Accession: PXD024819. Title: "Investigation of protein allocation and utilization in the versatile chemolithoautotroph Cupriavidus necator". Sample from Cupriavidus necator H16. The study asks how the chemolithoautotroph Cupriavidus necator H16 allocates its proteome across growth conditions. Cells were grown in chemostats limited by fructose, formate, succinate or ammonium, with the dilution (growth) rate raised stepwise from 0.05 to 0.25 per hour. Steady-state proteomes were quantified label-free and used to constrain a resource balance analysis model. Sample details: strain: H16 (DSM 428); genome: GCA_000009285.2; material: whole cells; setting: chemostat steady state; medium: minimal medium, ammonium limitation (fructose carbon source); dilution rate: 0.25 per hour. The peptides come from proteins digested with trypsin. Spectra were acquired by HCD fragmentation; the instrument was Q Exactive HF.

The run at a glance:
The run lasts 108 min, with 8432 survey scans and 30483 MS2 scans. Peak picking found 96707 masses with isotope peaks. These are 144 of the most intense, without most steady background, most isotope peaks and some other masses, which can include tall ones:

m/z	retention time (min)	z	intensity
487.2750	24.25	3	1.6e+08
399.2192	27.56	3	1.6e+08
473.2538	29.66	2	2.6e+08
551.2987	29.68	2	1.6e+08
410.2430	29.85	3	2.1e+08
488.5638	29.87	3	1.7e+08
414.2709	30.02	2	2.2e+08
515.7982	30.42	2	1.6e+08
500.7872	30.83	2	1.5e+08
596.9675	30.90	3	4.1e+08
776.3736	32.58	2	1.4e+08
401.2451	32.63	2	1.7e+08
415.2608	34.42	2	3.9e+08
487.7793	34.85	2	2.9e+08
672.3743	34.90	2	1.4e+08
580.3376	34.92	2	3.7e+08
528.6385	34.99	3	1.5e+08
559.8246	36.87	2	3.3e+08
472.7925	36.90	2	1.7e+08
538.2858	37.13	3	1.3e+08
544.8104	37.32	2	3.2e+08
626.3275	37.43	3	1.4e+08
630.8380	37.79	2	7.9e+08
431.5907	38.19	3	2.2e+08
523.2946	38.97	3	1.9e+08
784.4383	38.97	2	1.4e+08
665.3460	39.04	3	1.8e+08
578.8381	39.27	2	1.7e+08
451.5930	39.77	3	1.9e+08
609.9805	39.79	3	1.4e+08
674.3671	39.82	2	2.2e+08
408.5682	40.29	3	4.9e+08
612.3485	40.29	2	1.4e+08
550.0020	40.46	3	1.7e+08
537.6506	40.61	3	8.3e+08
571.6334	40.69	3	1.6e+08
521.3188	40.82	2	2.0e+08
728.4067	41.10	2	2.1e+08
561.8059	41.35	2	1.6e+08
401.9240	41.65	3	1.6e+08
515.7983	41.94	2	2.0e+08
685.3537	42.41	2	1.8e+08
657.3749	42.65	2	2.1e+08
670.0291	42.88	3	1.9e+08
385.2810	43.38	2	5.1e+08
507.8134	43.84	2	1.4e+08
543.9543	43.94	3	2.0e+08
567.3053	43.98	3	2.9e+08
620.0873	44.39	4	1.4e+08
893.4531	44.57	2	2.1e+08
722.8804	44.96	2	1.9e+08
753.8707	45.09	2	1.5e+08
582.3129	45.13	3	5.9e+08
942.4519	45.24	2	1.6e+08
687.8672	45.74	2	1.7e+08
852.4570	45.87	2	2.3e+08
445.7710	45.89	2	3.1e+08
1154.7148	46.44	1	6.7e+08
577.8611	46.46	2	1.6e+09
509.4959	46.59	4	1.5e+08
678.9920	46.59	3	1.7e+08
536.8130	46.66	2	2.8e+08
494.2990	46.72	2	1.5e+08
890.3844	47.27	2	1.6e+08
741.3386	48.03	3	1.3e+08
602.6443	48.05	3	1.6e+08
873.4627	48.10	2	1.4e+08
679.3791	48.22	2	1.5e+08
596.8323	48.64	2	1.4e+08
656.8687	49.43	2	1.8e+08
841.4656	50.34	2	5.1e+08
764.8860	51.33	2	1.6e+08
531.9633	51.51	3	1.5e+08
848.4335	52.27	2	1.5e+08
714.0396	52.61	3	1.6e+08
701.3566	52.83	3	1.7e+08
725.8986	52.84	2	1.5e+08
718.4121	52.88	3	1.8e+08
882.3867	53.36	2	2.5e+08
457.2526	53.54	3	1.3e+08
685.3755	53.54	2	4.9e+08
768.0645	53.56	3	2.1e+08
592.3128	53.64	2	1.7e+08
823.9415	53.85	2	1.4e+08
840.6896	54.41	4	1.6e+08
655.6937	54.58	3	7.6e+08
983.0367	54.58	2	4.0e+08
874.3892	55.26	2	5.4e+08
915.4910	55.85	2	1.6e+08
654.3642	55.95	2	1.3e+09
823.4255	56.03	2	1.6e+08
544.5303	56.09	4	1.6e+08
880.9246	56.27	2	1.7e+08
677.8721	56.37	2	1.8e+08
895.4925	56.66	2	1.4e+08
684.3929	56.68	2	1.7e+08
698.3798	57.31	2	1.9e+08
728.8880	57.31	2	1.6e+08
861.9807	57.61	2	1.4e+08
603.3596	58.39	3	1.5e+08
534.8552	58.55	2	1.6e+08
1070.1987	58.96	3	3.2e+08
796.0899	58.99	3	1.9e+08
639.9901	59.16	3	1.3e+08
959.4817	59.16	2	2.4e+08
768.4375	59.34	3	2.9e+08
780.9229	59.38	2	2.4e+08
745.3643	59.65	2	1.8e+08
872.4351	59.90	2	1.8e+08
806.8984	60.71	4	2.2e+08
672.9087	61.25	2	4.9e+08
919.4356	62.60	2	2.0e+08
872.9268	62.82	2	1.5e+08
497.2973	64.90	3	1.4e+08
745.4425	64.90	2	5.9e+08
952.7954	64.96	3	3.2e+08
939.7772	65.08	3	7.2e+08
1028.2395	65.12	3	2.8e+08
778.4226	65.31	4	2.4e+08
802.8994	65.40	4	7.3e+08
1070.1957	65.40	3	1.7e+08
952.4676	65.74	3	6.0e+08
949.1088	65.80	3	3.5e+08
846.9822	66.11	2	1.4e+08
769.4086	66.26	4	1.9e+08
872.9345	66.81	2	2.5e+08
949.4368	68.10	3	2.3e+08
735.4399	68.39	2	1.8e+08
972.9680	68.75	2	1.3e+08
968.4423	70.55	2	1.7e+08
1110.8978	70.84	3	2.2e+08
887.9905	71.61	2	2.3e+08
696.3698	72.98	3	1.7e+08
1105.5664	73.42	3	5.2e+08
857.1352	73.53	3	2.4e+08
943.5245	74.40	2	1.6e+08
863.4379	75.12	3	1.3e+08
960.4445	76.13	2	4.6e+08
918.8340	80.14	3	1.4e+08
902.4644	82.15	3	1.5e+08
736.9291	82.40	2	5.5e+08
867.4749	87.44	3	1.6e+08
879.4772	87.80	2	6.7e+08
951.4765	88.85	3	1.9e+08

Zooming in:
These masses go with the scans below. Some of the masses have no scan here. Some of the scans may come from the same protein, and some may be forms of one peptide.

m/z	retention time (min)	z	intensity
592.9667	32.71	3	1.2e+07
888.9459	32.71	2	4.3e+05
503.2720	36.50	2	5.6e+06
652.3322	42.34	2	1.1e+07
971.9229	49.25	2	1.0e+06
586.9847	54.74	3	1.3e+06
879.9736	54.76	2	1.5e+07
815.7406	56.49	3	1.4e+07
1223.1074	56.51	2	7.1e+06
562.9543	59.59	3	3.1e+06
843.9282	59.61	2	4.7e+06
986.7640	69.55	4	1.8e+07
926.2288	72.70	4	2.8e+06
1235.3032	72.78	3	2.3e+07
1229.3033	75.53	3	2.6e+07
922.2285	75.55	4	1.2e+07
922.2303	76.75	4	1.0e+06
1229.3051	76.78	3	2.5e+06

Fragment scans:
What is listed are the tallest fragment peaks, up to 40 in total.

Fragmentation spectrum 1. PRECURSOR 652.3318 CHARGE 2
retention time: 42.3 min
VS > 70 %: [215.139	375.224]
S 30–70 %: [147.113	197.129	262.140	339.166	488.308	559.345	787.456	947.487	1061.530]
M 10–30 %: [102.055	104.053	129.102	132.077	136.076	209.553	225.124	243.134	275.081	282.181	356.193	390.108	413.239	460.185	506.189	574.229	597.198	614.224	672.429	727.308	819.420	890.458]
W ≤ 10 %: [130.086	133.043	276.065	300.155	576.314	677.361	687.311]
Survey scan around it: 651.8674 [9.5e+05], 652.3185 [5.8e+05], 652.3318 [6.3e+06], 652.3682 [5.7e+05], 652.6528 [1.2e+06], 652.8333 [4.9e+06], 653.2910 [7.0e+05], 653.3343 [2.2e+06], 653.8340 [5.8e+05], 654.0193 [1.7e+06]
Hits: {"ELNC[Carbamidomethyl]DLAIIDK": "near certain"}
Protein: Ribose-phosphate pyrophosphokinase (prsA, Q0KEP8)
Identified fragments: {"a2": 215.139, "y3": 375.224, "y2": 262.140, "y7": 787.456, "y9": 1061.530, "y5": 559.345, "y1": 147.113, "y4": 488.308, "y8": 947.487, "b3-18": 339.166, "y6": 672.429, "b2-18": 225.124, "b2": 243.134, "b5-18": 614.224, "y1-18": 129.102, "int(C[Carbamidomethyl]DLA)": 460.185, "int(NC[Carbamidomethyl]D)": 390.108, "int(NC[Carbamidomethyl])": 275.081, "a1": 102.055, "int(DLAI)": 413.239, "b6-18": 727.308, "y1-17": 130.086, "imm. C(cam)": 133.043, "int(DLA)": 300.155, "int(C[Carbamidomethyl]D)": 276.065}

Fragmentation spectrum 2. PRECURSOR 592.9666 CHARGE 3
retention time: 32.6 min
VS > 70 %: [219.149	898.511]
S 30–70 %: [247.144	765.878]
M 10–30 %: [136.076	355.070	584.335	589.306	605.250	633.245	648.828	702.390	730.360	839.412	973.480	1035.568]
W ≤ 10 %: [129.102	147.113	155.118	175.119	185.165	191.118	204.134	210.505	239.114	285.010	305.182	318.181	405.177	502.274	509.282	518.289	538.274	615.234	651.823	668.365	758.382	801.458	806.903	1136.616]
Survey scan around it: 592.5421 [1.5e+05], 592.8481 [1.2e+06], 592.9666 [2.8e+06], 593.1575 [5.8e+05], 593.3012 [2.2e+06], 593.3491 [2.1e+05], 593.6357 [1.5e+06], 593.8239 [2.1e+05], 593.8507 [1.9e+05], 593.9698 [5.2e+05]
Hits: {"VFAYC[Carbamidomethyl]THPVLSGGAAAR": "near certain"}
Protein: Ribose-phosphate pyrophosphokinase (prsA, Q0KEP8)
Identified fragments: {"y10": 898.511, "a2": 219.149, "y15^2": 765.878, "b2": 247.144, "y14^2": 730.360, "y16^2": 839.412, "y13^2": 648.828, "y7": 589.306, "y8": 702.390, "imm. Y": 136.076, "y11": 1035.568, "y11^2": 518.289, "y1": 175.119, "y6": 502.274, "int(TH)": 239.114, "b3": 318.181, "y12": 1136.616, "y9": 801.458, "y11-18^2": 509.282}

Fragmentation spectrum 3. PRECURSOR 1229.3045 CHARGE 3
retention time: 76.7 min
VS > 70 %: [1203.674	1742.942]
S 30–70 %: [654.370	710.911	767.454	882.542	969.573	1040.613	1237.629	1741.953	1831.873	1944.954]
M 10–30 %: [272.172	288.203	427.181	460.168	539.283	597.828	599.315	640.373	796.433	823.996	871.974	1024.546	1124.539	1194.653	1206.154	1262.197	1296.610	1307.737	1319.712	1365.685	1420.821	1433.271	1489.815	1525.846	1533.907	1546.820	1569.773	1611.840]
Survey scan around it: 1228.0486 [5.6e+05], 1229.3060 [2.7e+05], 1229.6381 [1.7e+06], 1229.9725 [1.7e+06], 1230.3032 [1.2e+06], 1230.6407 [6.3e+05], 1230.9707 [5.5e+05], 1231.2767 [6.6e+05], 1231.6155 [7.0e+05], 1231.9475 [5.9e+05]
Hits: {"VLTMDLHADQIQGFFDIPVDNIYASPVLLGDLR": "very likely"}
Protein: Ribose-phosphate pyrophosphokinase (prsA, Q0KEP8)
Identified fragments: {"y11": 1203.674, "y8": 882.542, "y16": 1741.953, "y9": 969.573, "b17": 1944.954, "y10": 1040.613, "b11": 1237.629, "b16": 1831.873, "y2": 288.203, "b12": 1365.685, "b10": 1124.539, "int(PVDNI)": 539.283, "b14": 1569.773}

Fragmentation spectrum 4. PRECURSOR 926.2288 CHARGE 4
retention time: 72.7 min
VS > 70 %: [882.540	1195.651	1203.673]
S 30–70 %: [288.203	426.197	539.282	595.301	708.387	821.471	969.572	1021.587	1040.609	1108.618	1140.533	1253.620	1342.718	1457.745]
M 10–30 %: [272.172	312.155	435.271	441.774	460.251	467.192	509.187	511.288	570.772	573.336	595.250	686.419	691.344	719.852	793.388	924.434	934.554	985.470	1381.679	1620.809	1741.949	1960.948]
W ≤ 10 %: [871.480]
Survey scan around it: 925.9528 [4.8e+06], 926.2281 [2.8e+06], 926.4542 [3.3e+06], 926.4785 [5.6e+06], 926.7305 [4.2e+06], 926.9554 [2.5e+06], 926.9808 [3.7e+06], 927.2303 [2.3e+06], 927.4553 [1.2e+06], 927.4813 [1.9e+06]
Against scan 3, the neutral mass is about 15.99 Da heavier. Recurring here: scan 3's y2, y8, y9, y10, y11 and y16. Moved by the same mass: scan 3's b10 to 1140.533, b11 to 1253.620, b12 to 1381.679, b17 to 1960.948.
Hits: {"VLTM[Oxidation]DLHADQIQGFFDIPVDNIYASPVLLGDLR": "very likely"}
Protein: Ribose-phosphate pyrophosphokinase (prsA, Q0KEP8)
Identified fragments: {"y11": 1203.673, "y8": 882.540, "y10": 1040.609, "y9": 969.572, "int(PVDN)": 426.197, "y2": 288.203, "b11": 1253.620, "int(PVDNI)": 539.282, "b10": 1140.533, "int(PVD)": 312.155, "b17": 1960.948, "b13^2": 719.852, "b12": 1381.679, "y6": 686.419, "y4": 460.251, "b16^2": 924.434, "b10^2": 570.772, "y5": 573.336, "int(GFFD)": 467.192, "y8^2": 441.774, "b12^2": 691.344, "y16": 1741.949, "b14^2": 793.388, "y16^2": 871.480}
Looks chimeric with: TEYDFSSSLILC[Carbamidomethyl]FLR, charge 2, m/z 925.95; its peaks: y3 435.271, b4 509.187, y4 595.301, y5 708.387, y6 821.471, y7 934.554, y8 1021.587, y9 1108.618, y10 1195.651, y11 1342.718, y12 1457.745, y13 1620.809

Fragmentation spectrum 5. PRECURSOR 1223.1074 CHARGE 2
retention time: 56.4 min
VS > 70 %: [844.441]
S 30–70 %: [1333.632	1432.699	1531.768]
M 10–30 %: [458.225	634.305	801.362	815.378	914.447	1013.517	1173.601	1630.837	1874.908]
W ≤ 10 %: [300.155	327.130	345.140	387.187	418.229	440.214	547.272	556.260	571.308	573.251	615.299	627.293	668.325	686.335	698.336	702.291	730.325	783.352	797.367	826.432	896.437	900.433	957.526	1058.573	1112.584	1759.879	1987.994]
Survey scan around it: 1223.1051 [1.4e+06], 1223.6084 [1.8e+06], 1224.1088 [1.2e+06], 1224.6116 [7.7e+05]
Hits: {"IADSALDEVVVC[Carbamidomethyl]DTIPLSEEAAK": "near certain"}
Protein: Ribose-phosphate pyrophosphokinase (prsA, Q0KEP8)
Identified fragments: {"y8": 844.441, "y13": 1432.699, "y12": 1333.632, "y14": 1531.768, "b9": 914.447, "b8": 815.378, "b5": 458.225, "y11": 1173.601, "b10": 1013.517, "y15": 1630.837, "y6": 634.305, "y17": 1874.908, "y10": 1058.573, "b7": 686.335, "y9": 957.526, "b4": 387.187, "y16": 1759.879, "y4": 418.229, "b6": 571.308, "b8-18": 797.367, "b9-18": 896.437, "int(ADSA)": 345.140, "b5-18": 440.214, "b3": 300.155, "y18": 1987.994, "y5": 547.272, "int(PLSEE)": 556.260, "b11": 1112.584, "b7-18": 668.325, "y8-18": 826.432}

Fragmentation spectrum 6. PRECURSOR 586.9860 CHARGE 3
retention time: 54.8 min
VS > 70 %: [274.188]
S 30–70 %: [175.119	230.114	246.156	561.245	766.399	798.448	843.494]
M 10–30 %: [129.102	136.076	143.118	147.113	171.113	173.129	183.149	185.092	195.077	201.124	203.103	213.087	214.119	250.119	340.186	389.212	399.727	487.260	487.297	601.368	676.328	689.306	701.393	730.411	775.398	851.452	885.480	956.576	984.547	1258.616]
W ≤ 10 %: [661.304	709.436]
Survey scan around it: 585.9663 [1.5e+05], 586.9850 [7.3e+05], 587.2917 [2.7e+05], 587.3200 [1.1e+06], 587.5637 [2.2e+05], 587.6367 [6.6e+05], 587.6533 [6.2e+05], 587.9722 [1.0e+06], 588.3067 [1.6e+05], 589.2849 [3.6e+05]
Hits: {"NYGDLLVVSPDVGGVVR": "near certain"}
Protein: Ribose-phosphate pyrophosphokinase (prsA, Q0KEP8)
Identified fragments: {"y2": 274.188, "y8": 798.448, "y1": 175.119, "imm. Y": 136.076, "y5": 487.297, "y9": 885.480, "y8^2": 399.727, "y7": 701.393, "int(PD)": 213.087, "int(VGG)": 214.119, "a2": 250.119, "y10": 984.547, "b6": 676.328, "b7": 775.398, "int(SP)": 185.092}

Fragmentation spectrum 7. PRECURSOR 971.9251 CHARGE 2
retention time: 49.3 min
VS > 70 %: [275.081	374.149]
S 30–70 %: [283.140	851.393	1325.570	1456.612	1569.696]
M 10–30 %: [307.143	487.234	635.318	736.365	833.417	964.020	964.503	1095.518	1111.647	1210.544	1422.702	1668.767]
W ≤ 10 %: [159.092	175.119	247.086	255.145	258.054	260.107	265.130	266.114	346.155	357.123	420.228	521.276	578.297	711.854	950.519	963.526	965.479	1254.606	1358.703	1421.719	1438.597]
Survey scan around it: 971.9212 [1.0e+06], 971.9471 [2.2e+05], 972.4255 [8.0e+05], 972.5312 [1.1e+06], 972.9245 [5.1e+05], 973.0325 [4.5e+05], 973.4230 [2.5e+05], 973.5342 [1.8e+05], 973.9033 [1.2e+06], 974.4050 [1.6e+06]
Hits: {"NC[Carbamidomethyl]VIMDDMIDTGGTLC[Carbamidomethyl]K": "near certain"}
Protein: Ribose-phosphate pyrophosphokinase (prsA, Q0KEP8)
Identified fragments: {"b3": 374.149, "b2": 275.081, "y13": 1456.612, "y14": 1569.696, "y8": 851.393, "y12": 1325.570, "y7": 736.365, "b4": 487.234, "y11": 1210.544, "y6": 635.318, "y10": 1095.518, "y2": 307.143, "y15": 1668.767, "b3-17": 357.123, "a2": 247.086, "y5": 578.297, "b2-17": 258.054, "y3": 420.228, "int(C[Carbamidomethyl]V)": 260.107, "y4": 521.276, "y13-18": 1438.597, "a3": 346.155}

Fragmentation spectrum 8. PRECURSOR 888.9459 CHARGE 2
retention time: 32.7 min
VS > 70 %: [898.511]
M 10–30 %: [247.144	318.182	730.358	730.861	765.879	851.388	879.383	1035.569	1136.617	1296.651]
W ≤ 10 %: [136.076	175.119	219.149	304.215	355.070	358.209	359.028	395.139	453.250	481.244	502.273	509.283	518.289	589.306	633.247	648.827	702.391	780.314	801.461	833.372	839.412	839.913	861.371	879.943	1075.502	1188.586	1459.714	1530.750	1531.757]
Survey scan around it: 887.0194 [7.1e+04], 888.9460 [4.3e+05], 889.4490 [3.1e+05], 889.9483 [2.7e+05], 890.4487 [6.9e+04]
The same neutral mass as scan 2, at another charge and at about the same time. Shared peaks include that scan's y10, y11, y11^2, y12, y13^2, y14^2, y15^2 and y16^2.
Hits: {"VFAYC[Carbamidomethyl]THPVLSGGAAAR": "near certain"}
Protein: Ribose-phosphate pyrophosphokinase (prsA, Q0KEP8)
Identified fragments: {"y10": 898.511, "y11": 1035.569, "y12": 1136.617, "b3": 318.182, "b7": 879.383, "y15^2": 765.879, "b2": 247.144, "a7": 851.388, "y13": 1296.651, "b14^2": 730.861, "y14^2": 730.358, "y7": 589.306, "y8": 702.391, "y13^2": 648.827, "y1": 175.119, "a2": 219.149, "y16^2 iso1": 839.913, "y11^2": 518.289, "b7-18": 861.371, "y16^2": 839.412, "y15 iso1": 1531.757, "y14": 1459.714, "y9": 801.461, "precursor-18^2": 879.943, "y6": 502.273, "y11-18^2": 509.283, "y15": 1530.750, "b4": 481.244, "imm. Y": 136.076, "a4": 453.250, "b9": 1075.502, "b10": 1188.586, "int(AYC[Carbamidomethyl])": 395.139}

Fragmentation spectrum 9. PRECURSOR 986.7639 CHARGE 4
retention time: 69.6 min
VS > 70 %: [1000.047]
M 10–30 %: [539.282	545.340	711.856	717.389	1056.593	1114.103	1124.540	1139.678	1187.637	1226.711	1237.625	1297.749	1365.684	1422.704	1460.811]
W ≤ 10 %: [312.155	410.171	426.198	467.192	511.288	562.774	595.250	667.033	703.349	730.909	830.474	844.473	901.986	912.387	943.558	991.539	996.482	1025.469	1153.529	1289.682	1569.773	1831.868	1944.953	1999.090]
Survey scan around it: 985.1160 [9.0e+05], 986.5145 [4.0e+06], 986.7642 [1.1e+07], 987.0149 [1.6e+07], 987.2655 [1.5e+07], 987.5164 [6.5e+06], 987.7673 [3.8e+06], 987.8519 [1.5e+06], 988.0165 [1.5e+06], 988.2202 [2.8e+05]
Hits: {"VLTMDLHADQIQGFFDIPVDNIYASPVLLGDLREK as its M+1 isotope": "near certain"}
Protein: Ribose-phosphate pyrophosphokinase (prsA, Q0KEP8)
Identified fragments: {"y18^2": 1000.047, "b11": 1237.625, "y13": 1460.811, "b10": 1124.540, "y10": 1139.678, "y11": 1226.711, "b12": 1365.684, "y12": 1297.749, "y20^2": 1114.103, "int(PVDNI)": 539.282, "y6": 717.389, "b13^2": 711.856, "y19^2": 1056.593, "y21^2": 1187.637, "y4": 545.340, "b13": 1422.704, "y18^3": 667.033, "int(GFFD)": 467.192, "y23^2": 1289.682, "y16^2": 901.986, "int(PVDN)": 426.198, "b16": 1831.868, "y7": 830.474, "y18": 1999.090, "y8": 943.558, "y18-17^2": 991.539, "b9": 996.482, "b14": 1569.773, "int(FFD)": 410.171, "int(PVD)": 312.155, "b17": 1944.953, "y15^2": 844.473, "y13^2": 730.909, "b10^2": 562.774, "b13-17^2": 703.349}

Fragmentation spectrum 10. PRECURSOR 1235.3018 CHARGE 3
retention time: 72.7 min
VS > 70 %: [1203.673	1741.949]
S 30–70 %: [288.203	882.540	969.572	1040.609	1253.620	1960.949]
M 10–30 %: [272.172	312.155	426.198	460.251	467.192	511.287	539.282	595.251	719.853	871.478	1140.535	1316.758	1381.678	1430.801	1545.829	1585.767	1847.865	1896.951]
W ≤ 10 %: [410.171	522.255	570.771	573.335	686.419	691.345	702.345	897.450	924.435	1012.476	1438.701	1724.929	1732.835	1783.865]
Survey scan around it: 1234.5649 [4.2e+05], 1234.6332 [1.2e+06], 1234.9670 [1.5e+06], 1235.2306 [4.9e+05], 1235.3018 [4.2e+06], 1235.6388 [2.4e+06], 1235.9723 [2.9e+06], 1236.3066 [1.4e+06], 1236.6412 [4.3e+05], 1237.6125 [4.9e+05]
Hits: {"VLTM[Oxidation]DLHADQIQGFFDIPVDNIYASPVLLGDLR as its M+2 isotope": "near certain"}
Protein: Ribose-phosphate pyrophosphokinase (prsA, Q0KEP8)
Identified fragments: {"y16": 1741.949, "y11": 1203.673, "b17": 1960.949, "y8": 882.540, "y9": 969.572, "y10": 1040.609, "y2": 288.203, "b11": 1253.620, "int(PVDNI)": 539.282, "b12": 1381.678, "int(PVDN)": 426.198, "b16": 1847.865, "y16^2": 871.478, "b10": 1140.535, "y14": 1545.829, "y4": 460.251, "b13^2": 719.853, "y13": 1430.801, "y12": 1316.758, "b17-64": 1896.951, "int(PVD)": 312.155, "b14": 1585.767, "int(GFFD)": 467.192, "y5": 573.335, "b13": 1438.701, "b9": 1012.476, "y16-17": 1724.929, "y6": 686.419, "b16^2": 924.435, "b16-64": 1783.865, "b12^2": 691.345, "b10^2": 570.771, "int(PVDNIY)": 702.345, "int(FFD)": 410.171, "b8": 897.450, "b15": 1732.835}

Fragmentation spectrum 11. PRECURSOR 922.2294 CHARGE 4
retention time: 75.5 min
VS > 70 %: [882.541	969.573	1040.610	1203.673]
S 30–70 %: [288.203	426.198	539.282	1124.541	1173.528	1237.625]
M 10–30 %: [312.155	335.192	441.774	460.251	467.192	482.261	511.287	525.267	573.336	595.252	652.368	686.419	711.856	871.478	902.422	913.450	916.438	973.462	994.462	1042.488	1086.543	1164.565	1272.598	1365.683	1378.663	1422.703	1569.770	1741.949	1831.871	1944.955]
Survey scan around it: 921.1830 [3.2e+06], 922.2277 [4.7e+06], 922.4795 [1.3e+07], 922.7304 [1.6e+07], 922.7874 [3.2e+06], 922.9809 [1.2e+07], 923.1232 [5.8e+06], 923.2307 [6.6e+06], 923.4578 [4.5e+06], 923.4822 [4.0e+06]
Same neutral mass as scan 3, in a different charge state. Recurring here: that scan's b16, b17, y2, y8, y9, y10, y11 and y16.
Hits: {"VLTMDLHADQIQGFFDIPVDNIYASPVLLGDLR": "very likely"}
Protein: Ribose-phosphate pyrophosphokinase (prsA, Q0KEP8)
Identified fragments: {"y11": 1203.673, "y8": 882.541, "y10": 1040.610, "y9": 969.573, "int(PVDN)": 426.198, "y2": 288.203, "b11": 1237.625, "b10": 1124.541, "int(PVDNI)": 539.282, "b17": 1944.955, "int(PVD)": 312.155, "y4": 460.251, "b12": 1365.683, "y6": 686.419, "b13^2": 711.856, "y5": 573.336, "y16^2": 871.478, "b13": 1422.703, "y16": 1741.949, "b16^2": 916.438, "int(GFFD)": 467.192, "y8^2": 441.774, "b16": 1831.871, "b14": 1569.770}

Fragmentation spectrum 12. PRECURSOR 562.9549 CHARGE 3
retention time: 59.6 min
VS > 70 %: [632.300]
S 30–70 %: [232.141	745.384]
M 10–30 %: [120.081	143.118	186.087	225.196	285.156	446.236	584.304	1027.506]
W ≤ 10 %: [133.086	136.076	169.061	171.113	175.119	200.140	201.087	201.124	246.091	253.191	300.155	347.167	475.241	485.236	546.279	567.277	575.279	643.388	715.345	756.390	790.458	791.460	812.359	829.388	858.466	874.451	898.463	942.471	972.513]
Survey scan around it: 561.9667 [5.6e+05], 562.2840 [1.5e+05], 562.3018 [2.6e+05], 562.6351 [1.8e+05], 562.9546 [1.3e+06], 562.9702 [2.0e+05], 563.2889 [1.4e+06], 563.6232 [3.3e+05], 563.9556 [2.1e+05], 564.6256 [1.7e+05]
Hits: {"ANVAEVMNIIGEVDGR": "near certain"}
Protein: Ribose-phosphate pyrophosphokinase (prsA, Q0KEP8)
Identified fragments: {"y6": 632.300, "y7": 745.384, "y2": 232.141, "b2": 186.087, "y4": 446.236, "b3": 285.156, "b6": 584.304, "int(VA-28)": 143.118, "b8": 829.388, "int(AE)": 201.087, "int(VAE)": 300.155, "y5": 575.279, "b9": 942.471, "b5": 485.236, "int(VA)": 171.113, "y3": 347.167, "y1": 175.119, "b2-17": 169.061, "int(MN)": 246.091, "y9": 972.513, "b7": 715.345, "y8": 858.466, "b6-17": 567.277, "b8-17": 812.359}

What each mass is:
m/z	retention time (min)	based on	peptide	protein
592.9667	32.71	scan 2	VFAYC[Carbamidomethyl]THPVLSGGAAAR	prsA
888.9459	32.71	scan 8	VFAYC[Carbamidomethyl]THPVLSGGAAAR	prsA
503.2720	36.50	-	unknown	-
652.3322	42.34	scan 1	ELNC[Carbamidomethyl]DLAIIDK	prsA
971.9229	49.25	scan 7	NC[Carbamidomethyl]VIMDDMIDTGGTLC[Carbamidomethyl]K	prsA
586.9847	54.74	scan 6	NYGDLLVVSPDVGGVVR	prsA
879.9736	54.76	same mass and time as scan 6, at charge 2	NYGDLLVVSPDVGGVVR	prsA
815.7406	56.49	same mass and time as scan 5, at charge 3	IADSALDEVVVC[Carbamidomethyl]DTIPLSEEAAK	prsA
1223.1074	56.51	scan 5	IADSALDEVVVC[Carbamidomethyl]DTIPLSEEAAK	prsA
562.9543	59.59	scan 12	ANVAEVMNIIGEVDGR	prsA
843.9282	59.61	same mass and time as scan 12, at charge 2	ANVAEVMNIIGEVDGR	prsA
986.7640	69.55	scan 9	VLTMDLHADQIQGFFDIPVDNIYASPVLLGDLREK as its M+1 isotope	prsA
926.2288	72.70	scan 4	VLTM[Oxidation]DLHADQIQGFFDIPVDNIYASPVLLGDLR	prsA
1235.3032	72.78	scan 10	VLTM[Oxidation]DLHADQIQGFFDIPVDNIYASPVLLGDLR as its M+2 isotope	prsA
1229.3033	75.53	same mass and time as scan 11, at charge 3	VLTMDLHADQIQGFFDIPVDNIYASPVLLGDLR	prsA
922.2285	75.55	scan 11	VLTMDLHADQIQGFFDIPVDNIYASPVLLGDLR	prsA
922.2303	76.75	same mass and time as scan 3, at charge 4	VLTMDLHADQIQGFFDIPVDNIYASPVLLGDLR	prsA
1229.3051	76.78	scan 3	VLTMDLHADQIQGFFDIPVDNIYASPVLLGDLR	prsA

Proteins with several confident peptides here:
- Scans 1, 2, 3, 4, 5, 6, 7, 8, 9, 10, 11 and 12: 8 peptides of Ribose-phosphate pyrophosphokinase (prsA, Q0KEP8). These scans cover residues 127-178, 185-195, 200-232 and 245-284 of its 317 residues.